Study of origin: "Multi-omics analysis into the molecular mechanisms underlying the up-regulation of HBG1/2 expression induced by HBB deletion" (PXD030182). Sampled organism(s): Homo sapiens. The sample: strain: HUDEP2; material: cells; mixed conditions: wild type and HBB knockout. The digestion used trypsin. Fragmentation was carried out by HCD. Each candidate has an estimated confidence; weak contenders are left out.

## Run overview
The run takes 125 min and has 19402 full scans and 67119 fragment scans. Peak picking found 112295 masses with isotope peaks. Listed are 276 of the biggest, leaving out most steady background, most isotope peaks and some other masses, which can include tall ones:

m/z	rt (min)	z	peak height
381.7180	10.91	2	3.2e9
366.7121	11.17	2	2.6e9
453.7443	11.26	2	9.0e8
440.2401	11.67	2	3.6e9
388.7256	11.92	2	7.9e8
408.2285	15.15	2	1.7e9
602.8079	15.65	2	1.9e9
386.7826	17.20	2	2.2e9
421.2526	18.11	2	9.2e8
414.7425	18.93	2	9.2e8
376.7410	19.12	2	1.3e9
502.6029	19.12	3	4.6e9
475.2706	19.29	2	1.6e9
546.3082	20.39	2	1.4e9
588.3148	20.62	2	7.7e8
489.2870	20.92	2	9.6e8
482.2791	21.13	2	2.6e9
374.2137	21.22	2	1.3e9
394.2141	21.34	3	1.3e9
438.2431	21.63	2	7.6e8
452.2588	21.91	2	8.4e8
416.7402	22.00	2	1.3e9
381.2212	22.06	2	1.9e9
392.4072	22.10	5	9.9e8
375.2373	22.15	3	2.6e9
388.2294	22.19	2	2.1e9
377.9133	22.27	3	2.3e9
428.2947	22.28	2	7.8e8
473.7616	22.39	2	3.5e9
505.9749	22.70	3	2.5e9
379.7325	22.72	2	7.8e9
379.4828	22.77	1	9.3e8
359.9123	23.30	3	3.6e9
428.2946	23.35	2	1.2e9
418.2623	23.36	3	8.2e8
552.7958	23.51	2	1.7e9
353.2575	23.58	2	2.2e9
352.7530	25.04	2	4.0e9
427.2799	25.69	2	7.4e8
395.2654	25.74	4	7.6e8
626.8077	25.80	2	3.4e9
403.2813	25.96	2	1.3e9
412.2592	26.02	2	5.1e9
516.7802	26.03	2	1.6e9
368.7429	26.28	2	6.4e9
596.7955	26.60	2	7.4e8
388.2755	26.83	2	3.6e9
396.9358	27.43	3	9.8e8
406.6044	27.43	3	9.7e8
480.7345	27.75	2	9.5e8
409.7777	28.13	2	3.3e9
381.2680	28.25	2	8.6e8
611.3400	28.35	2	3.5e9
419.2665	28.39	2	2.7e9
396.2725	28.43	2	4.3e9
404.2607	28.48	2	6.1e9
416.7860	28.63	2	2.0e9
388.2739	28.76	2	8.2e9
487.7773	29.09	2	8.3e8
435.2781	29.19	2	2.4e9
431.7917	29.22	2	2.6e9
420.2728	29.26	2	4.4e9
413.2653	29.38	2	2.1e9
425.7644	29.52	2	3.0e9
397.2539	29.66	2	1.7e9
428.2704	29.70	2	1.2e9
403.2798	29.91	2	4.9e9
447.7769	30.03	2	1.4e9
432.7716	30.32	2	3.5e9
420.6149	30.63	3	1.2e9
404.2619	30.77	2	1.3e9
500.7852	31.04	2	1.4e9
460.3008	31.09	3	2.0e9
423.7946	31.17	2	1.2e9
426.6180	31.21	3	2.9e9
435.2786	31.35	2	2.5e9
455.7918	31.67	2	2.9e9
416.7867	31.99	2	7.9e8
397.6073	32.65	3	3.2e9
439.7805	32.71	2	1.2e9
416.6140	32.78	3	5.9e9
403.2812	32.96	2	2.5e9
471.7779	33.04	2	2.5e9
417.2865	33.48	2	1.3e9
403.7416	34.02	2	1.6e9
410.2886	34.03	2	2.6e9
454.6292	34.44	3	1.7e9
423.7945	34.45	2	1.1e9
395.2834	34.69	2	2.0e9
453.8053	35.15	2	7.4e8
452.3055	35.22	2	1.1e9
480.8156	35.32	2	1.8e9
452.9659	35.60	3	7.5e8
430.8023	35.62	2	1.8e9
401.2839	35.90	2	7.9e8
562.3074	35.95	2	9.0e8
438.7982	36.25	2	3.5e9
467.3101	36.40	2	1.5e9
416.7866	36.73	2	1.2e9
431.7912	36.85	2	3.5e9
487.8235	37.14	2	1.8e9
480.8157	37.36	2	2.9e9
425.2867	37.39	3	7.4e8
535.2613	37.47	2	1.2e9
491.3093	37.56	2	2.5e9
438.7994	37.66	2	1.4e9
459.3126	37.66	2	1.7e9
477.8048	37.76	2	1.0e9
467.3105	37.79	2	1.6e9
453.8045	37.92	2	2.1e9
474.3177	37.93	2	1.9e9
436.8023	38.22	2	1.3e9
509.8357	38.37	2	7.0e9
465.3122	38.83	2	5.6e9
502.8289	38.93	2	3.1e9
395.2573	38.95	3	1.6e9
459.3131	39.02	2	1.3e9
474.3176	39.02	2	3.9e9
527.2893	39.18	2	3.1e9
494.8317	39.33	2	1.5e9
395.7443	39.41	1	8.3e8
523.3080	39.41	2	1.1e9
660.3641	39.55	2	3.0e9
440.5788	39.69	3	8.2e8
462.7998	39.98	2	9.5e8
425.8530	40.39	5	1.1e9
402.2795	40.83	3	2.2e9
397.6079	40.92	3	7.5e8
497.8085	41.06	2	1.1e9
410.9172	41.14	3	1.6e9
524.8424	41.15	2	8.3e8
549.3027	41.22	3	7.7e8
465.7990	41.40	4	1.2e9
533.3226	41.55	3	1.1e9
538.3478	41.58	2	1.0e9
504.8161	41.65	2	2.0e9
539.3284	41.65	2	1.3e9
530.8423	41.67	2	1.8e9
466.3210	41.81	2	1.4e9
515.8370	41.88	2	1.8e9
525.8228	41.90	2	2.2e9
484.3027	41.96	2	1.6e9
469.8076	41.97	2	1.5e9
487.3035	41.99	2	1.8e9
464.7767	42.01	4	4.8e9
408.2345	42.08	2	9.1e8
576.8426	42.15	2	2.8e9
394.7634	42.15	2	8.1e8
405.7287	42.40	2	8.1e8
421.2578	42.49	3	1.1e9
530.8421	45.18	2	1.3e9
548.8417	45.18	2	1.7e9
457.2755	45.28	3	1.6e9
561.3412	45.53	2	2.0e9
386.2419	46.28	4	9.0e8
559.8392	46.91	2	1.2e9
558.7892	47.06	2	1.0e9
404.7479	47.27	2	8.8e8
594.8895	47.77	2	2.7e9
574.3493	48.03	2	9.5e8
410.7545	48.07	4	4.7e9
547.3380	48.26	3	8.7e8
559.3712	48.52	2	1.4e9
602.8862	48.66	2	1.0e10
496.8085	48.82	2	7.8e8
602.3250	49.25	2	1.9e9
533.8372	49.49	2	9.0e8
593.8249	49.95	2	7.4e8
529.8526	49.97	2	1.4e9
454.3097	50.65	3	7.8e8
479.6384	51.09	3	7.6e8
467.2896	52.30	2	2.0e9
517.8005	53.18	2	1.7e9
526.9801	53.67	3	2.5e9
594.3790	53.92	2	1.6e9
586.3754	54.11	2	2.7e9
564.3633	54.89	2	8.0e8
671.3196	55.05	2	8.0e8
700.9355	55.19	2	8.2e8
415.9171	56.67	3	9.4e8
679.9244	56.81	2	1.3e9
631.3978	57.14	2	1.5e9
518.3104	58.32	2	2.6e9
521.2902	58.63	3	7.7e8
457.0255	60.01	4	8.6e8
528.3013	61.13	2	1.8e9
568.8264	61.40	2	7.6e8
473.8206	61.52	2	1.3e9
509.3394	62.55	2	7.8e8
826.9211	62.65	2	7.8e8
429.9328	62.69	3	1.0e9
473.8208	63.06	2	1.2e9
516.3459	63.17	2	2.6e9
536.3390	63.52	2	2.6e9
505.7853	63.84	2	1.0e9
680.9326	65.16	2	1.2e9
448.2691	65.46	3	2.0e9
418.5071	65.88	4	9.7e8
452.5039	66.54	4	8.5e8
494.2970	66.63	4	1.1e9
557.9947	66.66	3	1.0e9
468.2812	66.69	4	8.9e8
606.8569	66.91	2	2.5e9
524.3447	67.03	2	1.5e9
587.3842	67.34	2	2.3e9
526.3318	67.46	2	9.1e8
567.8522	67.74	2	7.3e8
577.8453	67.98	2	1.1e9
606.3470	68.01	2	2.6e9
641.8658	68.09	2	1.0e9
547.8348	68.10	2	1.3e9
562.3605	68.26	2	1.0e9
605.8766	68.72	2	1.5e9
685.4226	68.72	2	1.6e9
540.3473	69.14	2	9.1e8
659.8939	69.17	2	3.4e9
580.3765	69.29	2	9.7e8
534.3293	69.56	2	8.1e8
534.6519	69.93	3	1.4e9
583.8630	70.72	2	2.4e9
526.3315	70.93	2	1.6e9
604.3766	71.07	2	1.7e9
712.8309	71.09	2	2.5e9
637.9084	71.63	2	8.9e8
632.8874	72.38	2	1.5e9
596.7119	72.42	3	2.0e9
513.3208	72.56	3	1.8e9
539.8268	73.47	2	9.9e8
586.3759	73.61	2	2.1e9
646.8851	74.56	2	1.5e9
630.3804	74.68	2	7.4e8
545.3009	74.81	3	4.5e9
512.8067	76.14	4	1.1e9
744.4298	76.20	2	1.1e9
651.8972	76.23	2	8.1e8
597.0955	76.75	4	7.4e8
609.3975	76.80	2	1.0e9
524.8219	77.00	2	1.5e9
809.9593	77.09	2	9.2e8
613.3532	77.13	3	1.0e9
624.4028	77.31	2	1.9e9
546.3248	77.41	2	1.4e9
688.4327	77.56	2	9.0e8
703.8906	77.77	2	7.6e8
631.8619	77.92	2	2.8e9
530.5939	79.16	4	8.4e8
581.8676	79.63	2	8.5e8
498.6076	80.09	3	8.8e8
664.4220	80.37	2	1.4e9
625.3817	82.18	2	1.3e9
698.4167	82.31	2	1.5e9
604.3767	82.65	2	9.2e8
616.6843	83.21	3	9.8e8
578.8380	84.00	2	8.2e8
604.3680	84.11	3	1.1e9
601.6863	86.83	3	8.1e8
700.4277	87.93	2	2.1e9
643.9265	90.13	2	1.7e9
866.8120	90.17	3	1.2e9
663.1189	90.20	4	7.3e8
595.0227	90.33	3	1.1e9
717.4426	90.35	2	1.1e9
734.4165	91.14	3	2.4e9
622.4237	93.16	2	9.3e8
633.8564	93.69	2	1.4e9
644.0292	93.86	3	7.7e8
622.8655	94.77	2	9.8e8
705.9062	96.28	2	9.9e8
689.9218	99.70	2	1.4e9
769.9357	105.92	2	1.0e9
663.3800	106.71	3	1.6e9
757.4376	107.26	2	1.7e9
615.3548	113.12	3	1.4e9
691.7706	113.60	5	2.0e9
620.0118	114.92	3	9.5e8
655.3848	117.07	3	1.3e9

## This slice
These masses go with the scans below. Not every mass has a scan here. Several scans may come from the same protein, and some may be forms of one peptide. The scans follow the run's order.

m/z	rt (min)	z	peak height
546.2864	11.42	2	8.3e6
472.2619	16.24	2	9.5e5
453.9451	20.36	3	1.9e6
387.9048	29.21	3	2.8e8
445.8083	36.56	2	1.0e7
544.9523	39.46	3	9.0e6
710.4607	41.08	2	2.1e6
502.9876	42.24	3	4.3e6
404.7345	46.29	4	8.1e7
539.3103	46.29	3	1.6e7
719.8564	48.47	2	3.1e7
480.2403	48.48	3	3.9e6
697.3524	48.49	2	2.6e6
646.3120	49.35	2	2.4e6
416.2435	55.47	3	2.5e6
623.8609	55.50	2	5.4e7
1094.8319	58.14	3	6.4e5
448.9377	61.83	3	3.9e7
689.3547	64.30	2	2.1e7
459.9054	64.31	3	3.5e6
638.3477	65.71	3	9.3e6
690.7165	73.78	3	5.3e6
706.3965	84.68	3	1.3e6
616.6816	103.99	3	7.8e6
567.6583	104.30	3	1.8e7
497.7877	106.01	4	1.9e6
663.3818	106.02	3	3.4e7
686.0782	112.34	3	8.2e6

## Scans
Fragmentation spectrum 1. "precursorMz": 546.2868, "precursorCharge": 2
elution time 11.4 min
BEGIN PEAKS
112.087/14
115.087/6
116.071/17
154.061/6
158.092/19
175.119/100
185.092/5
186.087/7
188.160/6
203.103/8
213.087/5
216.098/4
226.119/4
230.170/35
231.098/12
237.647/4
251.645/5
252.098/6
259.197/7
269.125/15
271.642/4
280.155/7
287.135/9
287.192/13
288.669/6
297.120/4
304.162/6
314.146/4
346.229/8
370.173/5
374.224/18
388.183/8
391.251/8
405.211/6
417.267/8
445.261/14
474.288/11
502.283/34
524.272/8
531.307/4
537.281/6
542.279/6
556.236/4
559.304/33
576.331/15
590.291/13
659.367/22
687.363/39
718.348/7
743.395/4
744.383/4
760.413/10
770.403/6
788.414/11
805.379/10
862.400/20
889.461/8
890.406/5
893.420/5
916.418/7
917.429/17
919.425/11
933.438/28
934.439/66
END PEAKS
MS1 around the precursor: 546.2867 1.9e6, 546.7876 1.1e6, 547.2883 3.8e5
Suggested sequence: [TMT6plex]-GSQGQTER
Conf.: 99%
Source protein: Sialate O-acetylesterase (SIAE, Q9HAT2)
Identified fragments: 112.087 R-NH3 immonium, 158.092 y1-NH3, 175.119 y1, 186.087 int(QG), 203.103 int(TE-CO), 213.087 int(TE-H2O), 216.098 int(SQ), 230.170 cleaved tag, 231.098 int(TE), 259.197 a1, 287.135 y2-NH3, 287.192 b1, 304.162 y2, 314.146 int(QGQ), 346.229 a2, 374.224 b2, 388.183 y3-NH3, 405.211 y3, 474.288 a3, 502.283 b3, 531.307 a4, 537.281 parent-H2O(2+), 542.279 b4-NH3, 559.304 b4, 590.291 y5, 659.367 a5, 687.363 b5, 718.348 y6, 760.413 a6, 770.403 b6-H2O, 788.414 b6, 805.379 y7

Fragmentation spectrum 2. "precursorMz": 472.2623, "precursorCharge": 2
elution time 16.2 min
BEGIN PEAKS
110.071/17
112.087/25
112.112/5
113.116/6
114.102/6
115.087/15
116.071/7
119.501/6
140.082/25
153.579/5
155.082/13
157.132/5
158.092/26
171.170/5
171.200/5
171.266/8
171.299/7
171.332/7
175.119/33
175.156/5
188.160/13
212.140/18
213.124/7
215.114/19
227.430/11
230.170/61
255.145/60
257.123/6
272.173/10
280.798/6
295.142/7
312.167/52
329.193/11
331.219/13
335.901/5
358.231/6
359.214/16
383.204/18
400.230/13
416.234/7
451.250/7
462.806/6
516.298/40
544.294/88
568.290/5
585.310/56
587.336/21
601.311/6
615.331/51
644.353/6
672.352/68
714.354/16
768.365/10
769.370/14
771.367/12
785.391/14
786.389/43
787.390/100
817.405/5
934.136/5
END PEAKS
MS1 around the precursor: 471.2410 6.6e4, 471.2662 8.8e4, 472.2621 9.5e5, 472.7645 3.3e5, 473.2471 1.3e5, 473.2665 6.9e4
Suggested sequence: [TMT6plex]-EGGAAGPR
Conf.: 85%
Also possible: none of these (confidence 15%)
Source protein: Protein LIAT1 (LIAT1, Q6ZQX7)
Identified fragments: 112.087 R-NH3 immonium, 155.082 int(GP), 158.092 y1-NH3, 175.119 y1, 230.170 cleaved tag, 255.145 y2-NH3, 257.123 int(GGAA), 272.173 y2, 312.167 y3-NH3, 329.193 y3, 331.219 a1, 359.214 b1, 383.204 y4-NH3, 400.230 y4, 416.234 b2, 516.298 a4, 544.294 b4, 568.290 y7-NH3, 585.310 y7, 587.336 a5, 615.331 b5, 644.353 a6, 672.352 b6

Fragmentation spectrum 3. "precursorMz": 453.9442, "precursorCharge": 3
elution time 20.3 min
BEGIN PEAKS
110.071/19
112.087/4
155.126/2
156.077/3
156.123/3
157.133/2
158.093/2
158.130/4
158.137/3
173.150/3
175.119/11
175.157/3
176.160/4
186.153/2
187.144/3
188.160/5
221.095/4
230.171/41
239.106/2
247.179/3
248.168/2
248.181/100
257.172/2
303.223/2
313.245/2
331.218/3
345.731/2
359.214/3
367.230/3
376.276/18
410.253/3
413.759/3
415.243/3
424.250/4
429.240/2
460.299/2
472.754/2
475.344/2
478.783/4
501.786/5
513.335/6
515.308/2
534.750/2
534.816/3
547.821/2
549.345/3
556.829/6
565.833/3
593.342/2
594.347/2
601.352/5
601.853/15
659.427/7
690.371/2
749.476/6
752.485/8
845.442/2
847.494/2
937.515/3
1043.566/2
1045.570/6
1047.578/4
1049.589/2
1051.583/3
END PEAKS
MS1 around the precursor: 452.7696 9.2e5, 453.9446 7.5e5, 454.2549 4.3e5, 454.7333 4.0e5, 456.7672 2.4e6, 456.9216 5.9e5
Suggested sequence: not identified

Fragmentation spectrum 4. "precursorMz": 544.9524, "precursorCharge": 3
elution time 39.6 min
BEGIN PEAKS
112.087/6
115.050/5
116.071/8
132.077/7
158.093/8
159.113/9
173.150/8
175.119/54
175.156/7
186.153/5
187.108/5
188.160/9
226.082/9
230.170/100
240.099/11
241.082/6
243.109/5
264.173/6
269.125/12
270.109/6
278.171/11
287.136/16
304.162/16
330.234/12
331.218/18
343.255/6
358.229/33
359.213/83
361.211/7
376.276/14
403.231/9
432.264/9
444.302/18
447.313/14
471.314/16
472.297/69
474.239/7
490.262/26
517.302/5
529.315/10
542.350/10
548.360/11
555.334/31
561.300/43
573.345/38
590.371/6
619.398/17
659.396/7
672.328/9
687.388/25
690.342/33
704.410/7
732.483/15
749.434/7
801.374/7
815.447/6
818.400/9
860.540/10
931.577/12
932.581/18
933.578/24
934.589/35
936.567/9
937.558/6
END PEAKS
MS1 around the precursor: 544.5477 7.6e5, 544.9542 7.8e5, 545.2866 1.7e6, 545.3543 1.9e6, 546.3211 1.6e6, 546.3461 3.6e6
Suggested sequence: [TMT6plex]-ELTNQQEASVER
Conf.: 99%
Source protein: Dynactin subunit 1 (DCTN1, Q14203)
Identified fragments: 112.087 R-NH3 immonium, 158.093 y1-NH3, 159.113 int(SV-CO), 175.119 y1, 187.108 int(SV), 230.170 cleaved tag, 243.109 int(NQ), 287.136 y2-NH3, 304.162 y2, 331.218 a1, 359.213 b1, 403.231 y3, 444.302 a2, 472.297 b2, 490.262 y4, 555.334 b3-H2O, 561.300 y5, 573.345 b3, 659.396 a4, 672.328 y6-H2O, 687.388 b4, 690.342 y6, 801.374 y7-NH3, 815.447 b5, 818.400 y7

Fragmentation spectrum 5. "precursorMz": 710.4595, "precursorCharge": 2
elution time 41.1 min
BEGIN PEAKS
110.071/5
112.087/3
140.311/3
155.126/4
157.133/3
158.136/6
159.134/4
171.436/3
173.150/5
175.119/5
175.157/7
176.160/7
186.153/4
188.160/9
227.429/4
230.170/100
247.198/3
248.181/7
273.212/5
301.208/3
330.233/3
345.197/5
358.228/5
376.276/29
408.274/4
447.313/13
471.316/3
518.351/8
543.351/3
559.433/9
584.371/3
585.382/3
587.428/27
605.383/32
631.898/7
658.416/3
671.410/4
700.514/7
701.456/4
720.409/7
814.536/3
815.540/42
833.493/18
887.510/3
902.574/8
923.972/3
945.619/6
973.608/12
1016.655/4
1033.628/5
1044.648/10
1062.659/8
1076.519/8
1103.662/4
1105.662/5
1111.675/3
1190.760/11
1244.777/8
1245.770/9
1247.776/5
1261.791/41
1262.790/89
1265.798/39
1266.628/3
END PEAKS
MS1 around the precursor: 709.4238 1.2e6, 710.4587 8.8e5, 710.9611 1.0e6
Suggested sequence: [TMT6plex]-K[TMT6plex]LDSAAK[TMT6plex]
Conf.: 99%
Source protein: Dynactin subunit 1 (DCTN1, Q14203)
Identified fragments: 230.170 cleaved tag, 376.276 y1, 447.313 y2, 518.351 y3, 559.433 a1, 587.428 b1, 605.383 y4, 700.514 b2, 701.456 parent-H2O(2+), 720.409 y5, 815.540 b3, 833.493 y6, 902.574 b4, 945.619 a5, 973.608 b5, 1016.655 a6, 1044.648 b6

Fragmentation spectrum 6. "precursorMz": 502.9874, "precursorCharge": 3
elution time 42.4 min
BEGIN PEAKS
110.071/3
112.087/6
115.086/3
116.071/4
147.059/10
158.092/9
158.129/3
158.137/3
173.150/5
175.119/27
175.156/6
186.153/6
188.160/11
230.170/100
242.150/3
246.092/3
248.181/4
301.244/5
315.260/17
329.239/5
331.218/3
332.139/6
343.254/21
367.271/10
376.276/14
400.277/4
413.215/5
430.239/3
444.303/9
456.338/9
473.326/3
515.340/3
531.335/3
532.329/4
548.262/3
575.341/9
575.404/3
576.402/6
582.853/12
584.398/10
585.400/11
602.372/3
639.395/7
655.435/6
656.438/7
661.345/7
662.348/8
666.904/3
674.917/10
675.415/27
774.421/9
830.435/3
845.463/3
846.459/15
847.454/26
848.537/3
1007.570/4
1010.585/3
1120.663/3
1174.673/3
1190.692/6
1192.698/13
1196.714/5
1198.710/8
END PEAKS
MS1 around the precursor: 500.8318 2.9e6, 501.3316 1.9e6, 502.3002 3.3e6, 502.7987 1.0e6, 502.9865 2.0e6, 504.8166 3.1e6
Suggested sequence: [TMT6plex]-LTASGDK[TMT6plex]K[TMT6plex]
Conf.: 99%
Source protein: rRNA N(6)-adenosine-methyltransferase ZCCHC4 (ZCCHC4, Q9H5U6)
Identified fragments: 230.170 cleaved tag, 315.260 a1, 343.254 b1, 367.271 y2(2+), 376.276 y1, 444.303 b2, 515.340 b3, 532.329 y6(2+), 582.853 y7(2+), 602.372 b4, 774.421 b6

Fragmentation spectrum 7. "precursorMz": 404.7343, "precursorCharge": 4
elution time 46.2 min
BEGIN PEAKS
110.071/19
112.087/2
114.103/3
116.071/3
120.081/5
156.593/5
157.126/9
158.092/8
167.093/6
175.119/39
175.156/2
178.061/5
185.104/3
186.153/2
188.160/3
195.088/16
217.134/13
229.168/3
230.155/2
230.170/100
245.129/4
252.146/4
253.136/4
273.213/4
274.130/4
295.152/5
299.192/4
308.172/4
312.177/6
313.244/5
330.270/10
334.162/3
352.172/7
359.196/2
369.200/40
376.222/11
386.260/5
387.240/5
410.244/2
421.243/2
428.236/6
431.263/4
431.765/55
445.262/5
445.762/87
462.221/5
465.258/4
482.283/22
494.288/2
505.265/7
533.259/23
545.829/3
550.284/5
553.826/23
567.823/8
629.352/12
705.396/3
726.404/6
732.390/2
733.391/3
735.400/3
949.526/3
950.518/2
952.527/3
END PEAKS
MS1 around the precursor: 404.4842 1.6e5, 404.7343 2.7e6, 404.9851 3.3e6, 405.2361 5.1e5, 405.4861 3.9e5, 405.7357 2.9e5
Suggested sequence: [+229.1629]-C[+71.0371]EK[+229.1629]PFLGHR
Conf.: 90%
Source protein: LIM and senescent cell antigen-like-containing domain protein 1 (LIMS1, P48059) (or a close relative)
Identified fragments: 110.071 H immonium, 112.087 R-NH3 immonium, 120.081 F immonium, 156.593 y2(2+), 158.092 y1-NH3, 167.093 int(GH-CO), 175.119 y1, 185.104 y3(2+), 195.088 int(GH), 217.134 int(PF-CO), 230.170 cleaved tag, 245.129 int(PF), 295.152 y2-NH3, 308.172 int(LGH), 312.177 y2, 352.172 y3-NH3, 369.200 y3, 376.222 a1, 445.762 b3(2+), 465.258 y4-NH3, 482.283 y4, 494.288 b4(2+), 505.265 a2, 533.259 b2, 567.823 b5(2+), 629.352 y5, 726.404 y6

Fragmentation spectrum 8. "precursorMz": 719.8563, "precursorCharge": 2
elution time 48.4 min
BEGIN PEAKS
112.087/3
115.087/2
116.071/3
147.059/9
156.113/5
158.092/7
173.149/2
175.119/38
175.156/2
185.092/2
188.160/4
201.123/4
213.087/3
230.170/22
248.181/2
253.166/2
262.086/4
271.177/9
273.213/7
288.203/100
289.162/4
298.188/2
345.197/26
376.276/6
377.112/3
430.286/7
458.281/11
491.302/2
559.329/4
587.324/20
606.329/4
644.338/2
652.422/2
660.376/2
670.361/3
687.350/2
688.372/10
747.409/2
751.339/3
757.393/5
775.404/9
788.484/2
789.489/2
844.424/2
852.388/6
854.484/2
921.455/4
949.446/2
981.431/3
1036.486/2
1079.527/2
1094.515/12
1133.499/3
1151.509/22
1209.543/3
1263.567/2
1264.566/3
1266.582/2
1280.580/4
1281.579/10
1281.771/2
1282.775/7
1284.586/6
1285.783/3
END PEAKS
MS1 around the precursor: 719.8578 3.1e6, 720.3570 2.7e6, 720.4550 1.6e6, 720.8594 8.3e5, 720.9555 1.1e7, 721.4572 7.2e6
Suggested sequence: [+229.1629]-DLETSC[+71.0371]SDIR
Conf.: 90%
Source protein: Dynactin subunit 1 (DCTN1, Q14203)
Identified fragments: 112.087 R-NH3 immonium, 158.092 y1-NH3, 175.119 y1, 230.170 cleaved tag, 262.086 int(SC[+71.0371]), 271.177 y2-NH3, 288.203 y2, 345.197 b1, 377.112 int(C[+71.0371]SD), 430.286 a2, 458.281 b2, 559.329 a3, 587.324 b3, 660.376 a4, 670.361 b4-H2O, 688.372 b4, 747.409 a5, 751.339 y6, 757.393 b5-H2O, 775.404 b5, 852.388 y7, 921.455 a6, 949.446 b6, 981.431 y8, 1036.486 b7, 1094.515 y9, 1133.499 b8-H2O, 1151.509 b8

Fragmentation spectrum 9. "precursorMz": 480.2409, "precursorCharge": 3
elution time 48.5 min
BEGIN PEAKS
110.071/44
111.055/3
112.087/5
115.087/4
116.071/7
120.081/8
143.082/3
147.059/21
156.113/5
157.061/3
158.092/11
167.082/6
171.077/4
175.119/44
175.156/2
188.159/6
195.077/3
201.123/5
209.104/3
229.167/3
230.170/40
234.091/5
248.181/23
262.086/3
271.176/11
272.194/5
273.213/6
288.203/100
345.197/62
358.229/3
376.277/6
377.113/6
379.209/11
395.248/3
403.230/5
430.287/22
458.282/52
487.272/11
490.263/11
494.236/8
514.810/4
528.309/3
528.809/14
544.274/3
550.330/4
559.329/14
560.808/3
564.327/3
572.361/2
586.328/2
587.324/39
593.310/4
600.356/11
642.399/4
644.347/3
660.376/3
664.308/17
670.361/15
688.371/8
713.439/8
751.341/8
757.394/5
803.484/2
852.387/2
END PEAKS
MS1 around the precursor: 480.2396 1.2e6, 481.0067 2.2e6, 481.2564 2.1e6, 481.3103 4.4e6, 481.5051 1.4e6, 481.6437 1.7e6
Same neutral mass as scan 8, at another charge and at about the same time. The peaks in common include scan 8's b1, b2, b3, b4, y1, y2, y6 and y7.
Suggested sequence: [+229.1629]-DLETSC[+71.0371]SDIR
Conf.: 90%
Source protein: Dynactin subunit 1 (DCTN1, Q14203)
Identified fragments: 112.087 R-NH3 immonium, 158.092 y1-NH3, 175.119 y1, 230.170 cleaved tag, 234.091 int(SC[+71.0371]-CO), 262.086 int(SC[+71.0371]), 271.176 y2-NH3, 288.203 y2, 345.197 b1, 377.113 int(C[+71.0371]SD), 403.230 y3, 430.287 a2, 458.282 b2, 490.263 y4, 559.329 a3, 587.324 b3, 660.376 a4, 664.308 y5, 670.361 b4-H2O, 688.371 b4, 751.341 y6, 757.394 b5-H2O, 852.387 y7

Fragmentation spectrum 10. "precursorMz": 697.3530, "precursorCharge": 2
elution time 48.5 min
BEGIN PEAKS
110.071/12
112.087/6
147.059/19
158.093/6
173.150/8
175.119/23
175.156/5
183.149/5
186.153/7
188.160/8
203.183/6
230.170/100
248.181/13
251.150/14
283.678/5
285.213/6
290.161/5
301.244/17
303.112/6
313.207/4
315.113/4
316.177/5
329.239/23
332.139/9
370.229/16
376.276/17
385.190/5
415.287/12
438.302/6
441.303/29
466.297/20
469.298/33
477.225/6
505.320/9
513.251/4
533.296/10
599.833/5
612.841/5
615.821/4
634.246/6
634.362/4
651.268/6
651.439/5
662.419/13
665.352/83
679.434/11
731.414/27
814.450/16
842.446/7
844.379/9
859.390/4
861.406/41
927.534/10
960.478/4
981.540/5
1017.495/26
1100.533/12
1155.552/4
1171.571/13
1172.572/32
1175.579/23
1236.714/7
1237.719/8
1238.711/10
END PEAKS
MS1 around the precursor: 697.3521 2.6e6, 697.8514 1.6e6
Suggested sequence: [+229.1629]-M[+15.9949]GVPIC[+71.0371]GAC[+71.0371]R
Conf.: 90%
Source protein: LIM and senescent cell antigen-like-containing domain protein 1 (LIMS1, P48059) (or a close relative)
Identified fragments: 112.087 R-NH3 immonium, 158.093 y1-NH3, 175.119 y1, 230.170 cleaved tag, 332.139 y2-NH3, 370.229 b2-CH4SO, 469.298 b3-CH4SO, 477.225 y4, 533.296 b3, 634.246 y5-NH3, 651.268 y5, 665.352 parent-CH4SO(2+), 679.434 b5-CH4SO, 844.379 y7-NH3, 861.406 y7, 960.478 y8, 981.540 b8-CH4SO, 1017.495 y9

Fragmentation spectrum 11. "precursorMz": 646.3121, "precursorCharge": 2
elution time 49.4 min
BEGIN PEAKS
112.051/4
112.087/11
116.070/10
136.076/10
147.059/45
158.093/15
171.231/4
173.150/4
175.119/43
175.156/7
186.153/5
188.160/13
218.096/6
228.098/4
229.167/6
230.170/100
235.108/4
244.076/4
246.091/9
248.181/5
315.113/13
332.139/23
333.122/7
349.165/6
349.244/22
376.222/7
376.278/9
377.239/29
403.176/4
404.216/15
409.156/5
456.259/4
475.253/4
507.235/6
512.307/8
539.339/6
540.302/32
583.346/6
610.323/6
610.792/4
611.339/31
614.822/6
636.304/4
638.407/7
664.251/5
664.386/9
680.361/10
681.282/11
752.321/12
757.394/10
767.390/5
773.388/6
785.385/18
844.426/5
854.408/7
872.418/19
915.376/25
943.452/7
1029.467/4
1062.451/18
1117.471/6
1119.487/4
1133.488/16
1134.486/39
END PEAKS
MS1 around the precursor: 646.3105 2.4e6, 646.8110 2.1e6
Suggested sequence: [+229.1629]-FYAC[+71.0371]SAC[+71.0371]R
Conf.: 90%
Source protein: rRNA N(6)-adenosine-methyltransferase ZCCHC4 (ZCCHC4, Q9H5U6)
Identified fragments: 112.087 R-NH3 immonium, 136.076 Y immonium, 158.093 y1-NH3, 175.119 y1, 218.096 int(AC[+71.0371]-CO), 230.170 cleaved tag, 235.108 int(YA), 246.091 int(AC[+71.0371]), 315.113 int(AC[+71.0371]S-H2O), 332.139 y2-NH3, 333.122 int(AC[+71.0371]S), 349.165 y2, 349.244 a1, 377.239 b1, 403.176 y3-NH3, 409.156 int(YAC[+71.0371]), 507.235 y4, 512.307 a2, 540.302 b2, 583.346 a3, 611.339 b3, 664.251 y5-NH3, 681.282 y5, 752.321 y6, 757.394 a4, 785.385 b4, 844.426 a5, 854.408 b5-H2O, 872.418 b5, 915.376 y7, 943.452 b6

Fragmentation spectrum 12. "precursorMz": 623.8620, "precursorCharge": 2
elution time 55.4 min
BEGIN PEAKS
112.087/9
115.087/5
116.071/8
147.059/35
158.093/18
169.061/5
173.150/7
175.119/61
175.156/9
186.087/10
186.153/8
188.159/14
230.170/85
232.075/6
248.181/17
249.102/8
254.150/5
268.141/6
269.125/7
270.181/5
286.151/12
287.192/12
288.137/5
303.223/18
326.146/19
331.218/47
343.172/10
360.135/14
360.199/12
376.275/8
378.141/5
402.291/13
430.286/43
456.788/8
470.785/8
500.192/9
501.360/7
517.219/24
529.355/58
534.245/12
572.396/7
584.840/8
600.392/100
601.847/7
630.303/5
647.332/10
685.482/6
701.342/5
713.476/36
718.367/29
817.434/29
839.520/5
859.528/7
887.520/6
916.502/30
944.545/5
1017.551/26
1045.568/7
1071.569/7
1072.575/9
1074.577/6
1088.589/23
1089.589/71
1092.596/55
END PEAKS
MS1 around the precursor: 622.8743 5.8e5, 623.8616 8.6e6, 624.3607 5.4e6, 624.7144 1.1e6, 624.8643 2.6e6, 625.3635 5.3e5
Suggested sequence: [+229.1629]-TVVALC[+71.0371]GQR
Conf.: 90%
Source protein: CD151 antigen (CD151, P48509)
Identified fragments: 112.087 R-NH3 immonium, 158.093 y1-NH3, 175.119 y1, 186.087 int(GQ), 230.170 cleaved tag, 232.075 int(C[+71.0371]G), 270.181 int(VVA), 286.151 y2-NH3, 288.137 int(LC[+71.0371]), 303.223 a1, 331.218 b1, 343.172 y3-NH3, 360.135 int(C[+71.0371]GQ), 360.199 y3, 402.291 a2, 430.286 b2, 501.360 a3, 517.219 y4-NH3, 529.355 b3, 534.245 y4, 572.396 a4, 600.392 b4, 630.303 y5-NH3, 647.332 y5, 685.482 a5, 701.342 y6-NH3, 713.476 b5, 718.367 y6, 817.434 y7, 859.528 a6, 887.520 b6, 916.502 y8, 944.545 b7

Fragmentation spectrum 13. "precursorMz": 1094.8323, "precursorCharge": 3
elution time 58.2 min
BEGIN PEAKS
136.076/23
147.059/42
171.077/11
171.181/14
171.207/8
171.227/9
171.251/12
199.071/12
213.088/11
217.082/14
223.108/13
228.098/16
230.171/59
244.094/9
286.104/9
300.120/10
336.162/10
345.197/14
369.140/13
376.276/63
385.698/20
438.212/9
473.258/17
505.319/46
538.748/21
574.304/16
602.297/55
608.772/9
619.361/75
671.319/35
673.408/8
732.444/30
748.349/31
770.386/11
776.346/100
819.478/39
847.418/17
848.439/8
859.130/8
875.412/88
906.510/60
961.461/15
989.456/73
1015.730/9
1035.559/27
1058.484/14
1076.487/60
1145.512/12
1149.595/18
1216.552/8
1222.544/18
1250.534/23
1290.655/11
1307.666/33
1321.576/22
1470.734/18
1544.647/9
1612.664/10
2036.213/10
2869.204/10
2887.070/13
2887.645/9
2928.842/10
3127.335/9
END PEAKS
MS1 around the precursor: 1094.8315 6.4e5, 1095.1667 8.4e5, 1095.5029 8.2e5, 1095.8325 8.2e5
Suggested sequence: [+229.1629]-DQEC[+71.0371]VNSC[+71.0371]ASSETSYGTNESSLNEK[+229.1629]
Conf.: 90%
Source protein: Zinc finger FYVE domain-containing protein 16 (ZFYVE16, Q7Z3T8)
Identified fragments: 136.076 Y immonium, 199.071 int(SE-H2O), 217.082 int(SE), 230.171 cleaved tag, 244.094 int(NE), 345.197 b1, 376.276 y1, 473.258 b2, 505.319 y2, 574.304 a3, 602.297 b3, 619.361 y3, 732.444 y4, 748.349 a4, 770.386 y12-H2O(2+), 776.346 b4, 819.478 y5, 847.418 a5, 875.412 b5, 906.510 y6, 961.461 a6, 989.456 b6, 1035.559 y7, 1058.484 b7-H2O, 1076.487 b7, 1149.595 y8, 1222.544 a8, 1250.534 b8, 1307.666 y10, 1321.576 b9, 1470.734 y11

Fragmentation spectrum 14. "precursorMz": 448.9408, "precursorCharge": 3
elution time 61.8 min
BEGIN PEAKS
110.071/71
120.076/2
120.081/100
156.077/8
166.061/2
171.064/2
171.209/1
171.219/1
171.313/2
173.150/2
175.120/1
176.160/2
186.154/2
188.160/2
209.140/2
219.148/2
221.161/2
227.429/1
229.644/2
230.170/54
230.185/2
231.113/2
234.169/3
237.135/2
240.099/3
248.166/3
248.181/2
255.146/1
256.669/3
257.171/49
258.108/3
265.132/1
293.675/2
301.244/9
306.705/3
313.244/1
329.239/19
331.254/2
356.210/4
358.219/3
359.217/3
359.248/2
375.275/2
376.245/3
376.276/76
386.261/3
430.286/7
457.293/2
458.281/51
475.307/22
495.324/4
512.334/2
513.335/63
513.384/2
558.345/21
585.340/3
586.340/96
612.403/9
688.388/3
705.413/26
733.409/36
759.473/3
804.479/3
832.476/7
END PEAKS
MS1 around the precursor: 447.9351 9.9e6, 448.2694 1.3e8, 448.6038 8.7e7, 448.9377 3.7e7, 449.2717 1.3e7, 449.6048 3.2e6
Suggested sequence: [TMT6plex]-VEQFVHK[TMT6plex]
Conf.: 99%
Source protein: Cytoplasmic phosphatidylinositol transfer protein 1 (PITPNC1, Q9UKF7)
Identified fragments: 110.071 H immonium, 120.081 F immonium, 209.140 int(VH-CO), 230.170 cleaved tag, 237.135 int(VH), 240.099 int(EQ-H2O), 257.171 y2(2+), 258.108 int(EQ), 301.244 a1, 306.705 y3(2+), 329.239 b1, 359.248 y1-NH3, 376.276 y1, 430.286 a2, 458.281 b2, 495.324 y2-H2O, 513.335 y2, 558.345 a3, 586.340 b3, 612.403 y3, 705.413 a4, 733.409 b4, 759.473 y4, 804.479 a5, 832.476 b5

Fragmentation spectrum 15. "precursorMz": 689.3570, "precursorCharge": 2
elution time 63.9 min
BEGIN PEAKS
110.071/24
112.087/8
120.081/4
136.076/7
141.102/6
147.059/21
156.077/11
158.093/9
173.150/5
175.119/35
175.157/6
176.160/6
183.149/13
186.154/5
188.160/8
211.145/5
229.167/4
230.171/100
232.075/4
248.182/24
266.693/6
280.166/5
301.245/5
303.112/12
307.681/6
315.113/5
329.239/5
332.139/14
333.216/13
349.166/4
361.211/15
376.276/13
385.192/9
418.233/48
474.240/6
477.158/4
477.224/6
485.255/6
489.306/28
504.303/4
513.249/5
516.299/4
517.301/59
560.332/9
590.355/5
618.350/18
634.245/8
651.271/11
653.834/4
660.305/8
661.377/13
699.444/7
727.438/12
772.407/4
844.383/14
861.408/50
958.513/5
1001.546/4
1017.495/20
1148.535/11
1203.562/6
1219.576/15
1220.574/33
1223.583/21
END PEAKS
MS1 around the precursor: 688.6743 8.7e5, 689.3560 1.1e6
Against scan 10, the neutral mass is about 15.99 Da lighter. Recurring here: scan 10's y1, y4, y5, y7 and y9. Shifted by that mass: scan 10's b3 to 517.301.
Suggested sequence: [+229.1629]-MGVPIC[+71.0371]GAC[+71.0371]R
Conf.: 90%
Source protein: LIM and senescent cell antigen-like-containing domain protein 1 (LIMS1, P48059) (or a close relative)
Identified fragments: 112.087 R-NH3 immonium, 158.093 y1-NH3, 175.119 y1, 183.149 int(PI-CO), 211.145 int(PI), 230.171 cleaved tag, 232.075 int(C[+71.0371]G), 303.112 int(C[+71.0371]GA), 332.139 y2-NH3, 333.216 a1, 349.166 y2, 361.211 b1, 385.192 int(PIC[+71.0371]), 418.233 b2, 477.158 int(C[+71.0371]GAC[+71.0371]), 477.224 y4, 489.306 a3, 513.249 int(PIC[+71.0371]GA), 517.301 b3, 634.245 y5-NH3, 651.271 y5, 699.444 a5, 727.438 b5, 844.383 y7-NH3, 861.408 y7, 958.513 b7, 1017.495 y9

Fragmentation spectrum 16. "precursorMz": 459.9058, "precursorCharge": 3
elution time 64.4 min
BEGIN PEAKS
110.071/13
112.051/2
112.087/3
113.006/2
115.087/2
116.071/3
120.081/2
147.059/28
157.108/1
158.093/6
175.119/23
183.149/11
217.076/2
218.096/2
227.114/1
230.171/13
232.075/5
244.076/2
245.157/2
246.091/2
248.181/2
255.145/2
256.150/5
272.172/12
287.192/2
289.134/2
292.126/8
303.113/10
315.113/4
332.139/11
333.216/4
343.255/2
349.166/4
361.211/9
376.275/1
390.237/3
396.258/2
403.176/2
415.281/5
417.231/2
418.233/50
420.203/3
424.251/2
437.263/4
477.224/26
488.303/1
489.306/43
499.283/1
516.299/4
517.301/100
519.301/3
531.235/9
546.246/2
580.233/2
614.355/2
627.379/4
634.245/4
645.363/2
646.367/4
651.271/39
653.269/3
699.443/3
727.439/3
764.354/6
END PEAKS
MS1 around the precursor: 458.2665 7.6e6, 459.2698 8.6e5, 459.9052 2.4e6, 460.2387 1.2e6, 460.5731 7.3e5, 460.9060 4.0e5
Same neutral mass as scan 15, in a different charge state and at about the same time. Shared peaks include that scan's b1, b2, b3, b5, y1, y2, y4 and y5.
Suggested sequence: [+229.1629]-MGVPIC[+71.0371]GAC[+71.0371]R
Conf.: 90%
Source protein: LIM and senescent cell antigen-like-containing domain protein 1 (LIMS1, P48059) (or a close relative)
Identified fragments: 112.087 R-NH3 immonium, 157.108 y1-H2O, 158.093 y1-NH3, 175.119 y1, 218.096 int(AC[+71.0371]-CO), 230.171 cleaved tag, 232.075 int(C[+71.0371]G), 246.091 int(AC[+71.0371]), 303.113 int(C[+71.0371]GA), 332.139 y2-NH3, 333.216 a1, 349.166 y2, 361.211 b1, 390.237 a2, 403.176 y3-NH3, 418.233 b2, 420.203 y3, 477.224 y4, 489.306 a3, 517.301 b3, 614.355 b4, 634.245 y5-NH3, 651.271 y5, 699.443 a5, 727.439 b5, 764.354 y6

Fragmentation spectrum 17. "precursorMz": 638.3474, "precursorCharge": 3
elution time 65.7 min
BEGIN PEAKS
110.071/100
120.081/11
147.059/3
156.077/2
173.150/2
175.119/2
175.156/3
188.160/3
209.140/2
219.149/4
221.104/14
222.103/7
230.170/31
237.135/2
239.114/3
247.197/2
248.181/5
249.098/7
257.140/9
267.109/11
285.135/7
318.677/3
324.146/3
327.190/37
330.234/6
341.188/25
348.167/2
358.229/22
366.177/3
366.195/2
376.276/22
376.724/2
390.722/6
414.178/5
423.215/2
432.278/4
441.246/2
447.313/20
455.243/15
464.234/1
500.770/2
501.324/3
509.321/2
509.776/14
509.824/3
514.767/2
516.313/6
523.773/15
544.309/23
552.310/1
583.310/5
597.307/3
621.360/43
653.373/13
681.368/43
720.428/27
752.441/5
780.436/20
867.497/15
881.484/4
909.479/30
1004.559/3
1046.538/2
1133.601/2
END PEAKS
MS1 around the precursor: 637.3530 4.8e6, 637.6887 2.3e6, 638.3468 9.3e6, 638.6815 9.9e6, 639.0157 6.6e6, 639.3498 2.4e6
Suggested sequence: [+229.1629]-QWHVEHFVC[+71.0371]AK[+229.1629]
Conf.: 90%
Source protein: LIM and senescent cell antigen-like-containing domain protein 1 (LIMS1, P48059) (or a close relative)
Identified fragments: 110.071 H immonium, 120.081 F immonium, 209.140 int(HV-CO), 230.170 cleaved tag, 237.135 int(HV), 239.114 int(EH-CO), 249.098 int(EH-H2O), 257.140 int(HF-CO), 267.109 int(EH), 285.135 int(HF), 324.146 int(WH), 330.234 a1, 341.188 b3(2+), 348.167 int(HVE-H2O), 358.229 b1, 366.177 int(HVE), 376.276 y1, 390.722 b4(2+), 414.178 int(EHF), 423.215 int(WHV), 447.313 y2, 455.243 b5(2+), 514.767 b6-H2O(2+), 516.313 a2, 523.773 b6(2+), 544.309 b2, 597.307 b7(2+), 621.360 y3, 653.373 a3, 681.368 b3, 720.428 y4, 752.441 a4, 780.436 b4, 867.497 y5, 881.484 a5, 909.479 b5, 1004.559 y6, 1046.538 b6, 1133.601 y7

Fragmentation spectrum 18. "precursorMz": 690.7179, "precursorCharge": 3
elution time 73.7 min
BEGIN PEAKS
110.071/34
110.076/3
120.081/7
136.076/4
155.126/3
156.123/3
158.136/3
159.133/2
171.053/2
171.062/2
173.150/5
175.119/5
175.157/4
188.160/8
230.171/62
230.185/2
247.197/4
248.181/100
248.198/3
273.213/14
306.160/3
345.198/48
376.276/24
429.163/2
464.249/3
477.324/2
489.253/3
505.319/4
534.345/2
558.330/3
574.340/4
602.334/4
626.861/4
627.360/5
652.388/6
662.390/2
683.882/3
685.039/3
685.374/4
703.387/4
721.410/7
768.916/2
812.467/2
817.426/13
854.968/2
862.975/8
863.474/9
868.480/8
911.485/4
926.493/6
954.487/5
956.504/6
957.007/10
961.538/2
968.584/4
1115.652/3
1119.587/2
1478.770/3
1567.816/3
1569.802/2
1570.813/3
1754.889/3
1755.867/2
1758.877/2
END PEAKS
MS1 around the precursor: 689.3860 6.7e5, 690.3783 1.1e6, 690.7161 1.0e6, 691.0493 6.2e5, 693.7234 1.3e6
Suggested sequence: no confident match

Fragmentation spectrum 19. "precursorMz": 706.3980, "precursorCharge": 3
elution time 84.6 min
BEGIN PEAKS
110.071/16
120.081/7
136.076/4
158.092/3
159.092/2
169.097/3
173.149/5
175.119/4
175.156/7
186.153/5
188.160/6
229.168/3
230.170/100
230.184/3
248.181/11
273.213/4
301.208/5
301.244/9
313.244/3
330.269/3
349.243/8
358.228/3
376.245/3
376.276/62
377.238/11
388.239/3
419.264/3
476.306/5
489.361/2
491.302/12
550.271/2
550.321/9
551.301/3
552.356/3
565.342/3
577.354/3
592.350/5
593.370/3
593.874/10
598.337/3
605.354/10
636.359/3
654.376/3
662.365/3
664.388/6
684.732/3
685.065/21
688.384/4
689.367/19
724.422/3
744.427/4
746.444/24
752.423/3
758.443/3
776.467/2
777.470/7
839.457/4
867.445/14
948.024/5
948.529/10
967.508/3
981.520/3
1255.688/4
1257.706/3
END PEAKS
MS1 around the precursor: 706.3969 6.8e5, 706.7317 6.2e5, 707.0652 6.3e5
Suggested sequence: [+229.1629]-FVEFDM[+15.9949]K[+229.1629]PVC[+71.0371]K[+229.1629]
Conf.: 90%
Source protein: LIM and senescent cell antigen-like-containing domain protein 1 (LIMS1, P48059) (or a close relative)
Identified fragments: 120.081 F immonium, 230.170 cleaved tag, 349.243 a1, 376.276 y1, 377.238 b1, 476.306 b2, 550.321 y2, 552.356 y5(2+), 577.354 a3, 605.354 b3, 685.065 parent-CH4SO(3+), 724.422 a4, 746.444 y4, 752.423 b4, 839.457 a5, 867.445 b5

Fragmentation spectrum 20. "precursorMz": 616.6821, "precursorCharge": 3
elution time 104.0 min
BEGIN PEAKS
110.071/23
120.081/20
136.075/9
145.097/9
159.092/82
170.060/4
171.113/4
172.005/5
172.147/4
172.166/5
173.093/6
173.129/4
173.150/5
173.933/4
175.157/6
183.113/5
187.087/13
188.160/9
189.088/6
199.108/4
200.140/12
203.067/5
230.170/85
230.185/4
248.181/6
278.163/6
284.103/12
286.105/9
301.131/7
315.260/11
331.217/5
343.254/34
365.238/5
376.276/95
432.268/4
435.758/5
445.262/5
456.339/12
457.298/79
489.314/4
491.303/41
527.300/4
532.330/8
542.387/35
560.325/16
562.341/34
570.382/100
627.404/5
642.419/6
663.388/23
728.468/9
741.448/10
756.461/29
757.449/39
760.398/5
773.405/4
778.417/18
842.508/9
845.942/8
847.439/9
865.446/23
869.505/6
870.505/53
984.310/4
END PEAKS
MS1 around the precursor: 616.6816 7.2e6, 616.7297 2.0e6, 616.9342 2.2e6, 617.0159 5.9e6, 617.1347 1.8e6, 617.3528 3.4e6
Suggested sequence: [TMT6plex]-LNIWNISDTADK[TMT6plex]
Conf.: 99%
Source protein: WD repeat-containing protein 7 (WDR7, Q9Y4E6)
Identified fragments: 145.097 int(TA-CO), 159.092 W immonium, 173.093 int(TA), 203.067 int(SD), 230.170 cleaved tag, 301.131 int(WN), 315.260 a1, 343.254 b1, 376.276 y1, 457.298 b2, 491.303 y2, 527.300 int(IWNI), 542.387 a3, 562.341 y3, 570.382 b3, 663.388 y4, 728.468 a4, 756.461 b4, 760.398 y5-H2O, 778.417 y5, 842.508 a5, 847.439 y6-H2O, 865.446 y6, 870.505 b5

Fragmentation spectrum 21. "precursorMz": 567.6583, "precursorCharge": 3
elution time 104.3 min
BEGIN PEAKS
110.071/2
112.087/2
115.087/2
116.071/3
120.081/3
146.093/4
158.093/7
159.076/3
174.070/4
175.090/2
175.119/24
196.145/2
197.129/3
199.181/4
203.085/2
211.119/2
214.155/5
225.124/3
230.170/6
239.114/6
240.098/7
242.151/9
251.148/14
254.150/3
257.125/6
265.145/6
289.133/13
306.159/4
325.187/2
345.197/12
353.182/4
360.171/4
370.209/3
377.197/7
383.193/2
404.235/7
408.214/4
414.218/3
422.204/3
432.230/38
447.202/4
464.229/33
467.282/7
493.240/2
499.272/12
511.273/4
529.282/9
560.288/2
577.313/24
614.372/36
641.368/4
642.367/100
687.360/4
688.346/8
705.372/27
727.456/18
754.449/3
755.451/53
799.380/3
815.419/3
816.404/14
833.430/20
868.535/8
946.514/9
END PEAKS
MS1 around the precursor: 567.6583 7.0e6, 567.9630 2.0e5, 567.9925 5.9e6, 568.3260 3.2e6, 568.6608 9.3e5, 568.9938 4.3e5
Suggested sequence: [TMT6plex]-DSPLLLQQISAMR
Conf.: 99%
Source protein: Dynactin subunit 1 (DCTN1, Q14203)
Identified fragments: 112.087 R-NH3 immonium, 158.093 y1-NH3, 159.076 int(SA), 175.090 int(AM-CO), 175.119 y1, 203.085 int(AM), 214.155 int(LQ-CO), 230.170 cleaved tag, 242.151 int(LQ), 257.125 int(QQ), 289.133 y2-NH3, 306.159 y2, 345.197 b1, 360.171 y3-NH3, 370.209 int(LQQ), 377.197 y3, 404.235 a2, 408.214 y7-H2O(2+), 414.218 b2-H2O, 432.230 b2, 447.202 y4-NH3, 464.229 y4, 511.273 b3-H2O, 529.282 b3, 560.288 y5-NH3, 577.313 y5, 614.372 a4, 642.367 b4, 687.360 y6-H2O, 688.346 y6-NH3, 705.372 y6, 727.456 a5, 755.451 b5, 815.419 y7-H2O, 816.404 y7-NH3, 833.430 y7, 868.535 b6, 946.514 y8

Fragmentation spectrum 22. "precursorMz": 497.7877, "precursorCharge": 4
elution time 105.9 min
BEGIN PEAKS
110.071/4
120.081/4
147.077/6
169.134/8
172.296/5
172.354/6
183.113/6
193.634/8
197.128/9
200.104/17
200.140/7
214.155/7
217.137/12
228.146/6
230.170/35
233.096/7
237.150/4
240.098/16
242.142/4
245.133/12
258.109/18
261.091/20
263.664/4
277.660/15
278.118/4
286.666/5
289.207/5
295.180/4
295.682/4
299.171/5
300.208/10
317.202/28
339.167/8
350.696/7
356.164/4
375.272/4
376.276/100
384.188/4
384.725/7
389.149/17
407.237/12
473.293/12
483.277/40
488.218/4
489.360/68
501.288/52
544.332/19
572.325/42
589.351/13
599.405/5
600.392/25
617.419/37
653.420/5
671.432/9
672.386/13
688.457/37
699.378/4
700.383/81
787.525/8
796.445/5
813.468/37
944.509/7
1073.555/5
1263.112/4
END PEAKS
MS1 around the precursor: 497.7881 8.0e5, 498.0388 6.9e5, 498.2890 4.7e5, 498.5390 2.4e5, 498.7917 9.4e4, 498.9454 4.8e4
Suggested sequence: [TMT6plex]-SPSAQLMEQVAQLK[TMT6plex]
Conf.: 99%
Source protein: Dynactin subunit 1 (DCTN1, Q14203)
Identified fragments: 200.104 int(AQ), 217.137 int(LM-CO), 230.170 cleaved tag, 233.096 int(ME-CO), 240.098 int(EQ-H2O), 245.133 int(LM), 258.109 int(EQ), 261.091 int(ME), 289.207 a1, 299.171 int(QVA), 317.202 b1, 376.276 y1, 384.188 int(PSAQ), 389.149 int(MEQ), 473.293 a3, 483.277 b3-H2O, 488.218 int(MEQV), 489.360 y2, 501.288 b3, 544.332 a4, 572.325 b4, 599.405 y3-H2O, 600.392 y3-NH3, 617.419 y3, 671.432 y4-NH3, 672.386 a5, 688.457 y4, 700.383 b5, 787.525 y5, 796.445 b6-NH3, 813.468 b6, 944.509 b7, 1073.555 b8

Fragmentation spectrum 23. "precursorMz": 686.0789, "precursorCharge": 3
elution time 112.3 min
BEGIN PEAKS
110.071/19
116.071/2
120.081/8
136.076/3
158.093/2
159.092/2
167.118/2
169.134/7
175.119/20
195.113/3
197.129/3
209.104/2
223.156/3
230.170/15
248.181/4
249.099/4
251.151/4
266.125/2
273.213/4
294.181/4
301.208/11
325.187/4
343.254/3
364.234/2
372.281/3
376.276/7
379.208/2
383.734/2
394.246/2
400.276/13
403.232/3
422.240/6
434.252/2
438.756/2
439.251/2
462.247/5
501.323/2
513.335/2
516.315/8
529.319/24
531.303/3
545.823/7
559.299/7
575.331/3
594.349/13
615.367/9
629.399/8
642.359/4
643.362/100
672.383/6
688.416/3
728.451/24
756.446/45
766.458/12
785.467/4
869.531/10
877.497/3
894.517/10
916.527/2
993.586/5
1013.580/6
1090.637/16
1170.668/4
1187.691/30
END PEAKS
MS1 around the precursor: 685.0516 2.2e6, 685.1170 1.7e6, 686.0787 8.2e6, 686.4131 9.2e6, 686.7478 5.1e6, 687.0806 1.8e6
Suggested sequence: [TMT6plex]-AVENLIPPVQHILLDR
Conf.: 99%
Source protein: WD repeat-containing protein 7 (WDR7, Q9Y4E6)
Identified fragments: 110.071 H immonium, 158.093 y1-NH3, 167.118 int(PP-CO), 169.134 int(PV-CO), 175.119 y1, 195.113 int(PP), 197.129 int(PV), 223.156 int(HI-CO), 230.170 cleaved tag, 251.151 int(HI), 266.125 int(QH), 273.213 a1, 294.181 int(PPV), 301.208 b1, 325.187 int(PVQ), 364.234 int(HIL), 372.281 a2, 379.208 int(QHI), 383.734 y6(2+), 400.276 b2, 403.232 y3, 422.240 int(PPVQ), 438.756 y7-H2O(2+), 439.251 y7-NH3(2+), 462.247 int(PVQH), 501.323 a3, 516.315 y4, 529.319 b3, 545.823 y9(2+), 559.299 int(PPVQH), 575.331 int(PVQHI), 594.349 y10(2+), 615.367 a4, 629.399 y5, 643.362 b4, 672.383 int(PPVQHI), 688.416 int(PVQHIL), 728.451 a5, 756.446 b5, 766.458 y6, 869.531 b6, 877.497 y7-NH3, 894.517 y7, 993.586 y8, 1090.637 y9, 1170.668 y10-NH3, 1187.691 y10

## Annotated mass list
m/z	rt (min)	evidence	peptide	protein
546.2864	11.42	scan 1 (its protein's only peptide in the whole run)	[TMT6plex]-GSQGQTER	SIAE (rests on one peptide)
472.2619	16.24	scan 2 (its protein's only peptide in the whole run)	[TMT6plex]-EGGAAGPR	LIAT1 (rests on one peptide)
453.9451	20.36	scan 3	unknown	-
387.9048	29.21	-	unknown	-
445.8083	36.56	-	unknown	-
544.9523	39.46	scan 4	[TMT6plex]-ELTNQQEASVER	DCTN1
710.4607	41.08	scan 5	[TMT6plex]-K[TMT6plex]LDSAAK[TMT6plex]	DCTN1
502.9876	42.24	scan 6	[TMT6plex]-LTASGDK[TMT6plex]K[TMT6plex]	ZCCHC4
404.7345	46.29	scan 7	[+229.1629]-C[+71.0371]EK[+229.1629]PFLGHR	LIMS1 (or a close relative)
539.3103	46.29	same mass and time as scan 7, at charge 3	[+229.1629]-C[+71.0371]EK[+229.1629]PFLGHR	LIMS1 (or a close relative)
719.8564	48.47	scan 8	[+229.1629]-DLETSC[+71.0371]SDIR	DCTN1
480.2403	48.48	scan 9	[+229.1629]-DLETSC[+71.0371]SDIR	DCTN1
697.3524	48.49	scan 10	[+229.1629]-M[+15.9949]GVPIC[+71.0371]GAC[+71.0371]R	LIMS1 (or a close relative)
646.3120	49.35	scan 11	[+229.1629]-FYAC[+71.0371]SAC[+71.0371]R	ZCCHC4
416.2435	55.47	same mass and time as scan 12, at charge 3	[+229.1629]-TVVALC[+71.0371]GQR	CD151
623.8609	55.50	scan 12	[+229.1629]-TVVALC[+71.0371]GQR	CD151
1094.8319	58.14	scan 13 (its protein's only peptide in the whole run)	[+229.1629]-DQEC[+71.0371]VNSC[+71.0371]ASSETSYGTNESSLNEK[+229.1629]	ZFYVE16 (rests on one peptide)
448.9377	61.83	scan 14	[TMT6plex]-VEQFVHK[TMT6plex]	PITPNC1
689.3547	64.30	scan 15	[+229.1629]-MGVPIC[+71.0371]GAC[+71.0371]R	LIMS1 (or a close relative)
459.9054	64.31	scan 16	[+229.1629]-MGVPIC[+71.0371]GAC[+71.0371]R	LIMS1 (or a close relative)
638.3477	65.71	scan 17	[+229.1629]-QWHVEHFVC[+71.0371]AK[+229.1629]	LIMS1 (or a close relative)
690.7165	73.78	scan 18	unknown	-
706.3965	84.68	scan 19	[+229.1629]-FVEFDM[+15.9949]K[+229.1629]PVC[+71.0371]K[+229.1629]	LIMS1 (or a close relative)
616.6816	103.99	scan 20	[TMT6plex]-LNIWNISDTADK[TMT6plex]	WDR7
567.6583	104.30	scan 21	[TMT6plex]-DSPLLLQQISAMR	DCTN1
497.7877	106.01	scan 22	[TMT6plex]-SPSAQLMEQVAQLK[TMT6plex]	DCTN1
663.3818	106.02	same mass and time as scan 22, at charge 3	[TMT6plex]-SPSAQLMEQVAQLK[TMT6plex]	DCTN1
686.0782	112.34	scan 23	[TMT6plex]-AVENLIPPVQHILLDR	WDR7

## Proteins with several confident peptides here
- Scans 4, 5, 8, 9, 21 and 22: 5 peptides of Dynactin subunit 1 (DCTN1, Q14203). These scans cover residues 533-544, 786-795, 979-985, 1089-1101 and 1180-1193 of its 1278 residues.
- Scans 6 and 11: 2 peptides of rRNA N(6)-adenosine-methyltransferase ZCCHC4 (ZCCHC4, Q9H5U6). These scans cover residues 61-68 and 209-216 of its 513 residues.
- Scans 7, 10, 15, 16, 17 and 19: 4 peptides of LIM and senescent cell antigen-like-containing domain protein 1 (LIMS1, P48059). These scans cover residues 188-197, 211-230 and 291-301 of its 325 residues. Each could also come from a close relative.
- Scans 20 and 23: 2 peptides of WD repeat-containing protein 7 (WDR7, Q9Y4E6). These scans cover residues 303-318 and 353-364 of its 1490 residues.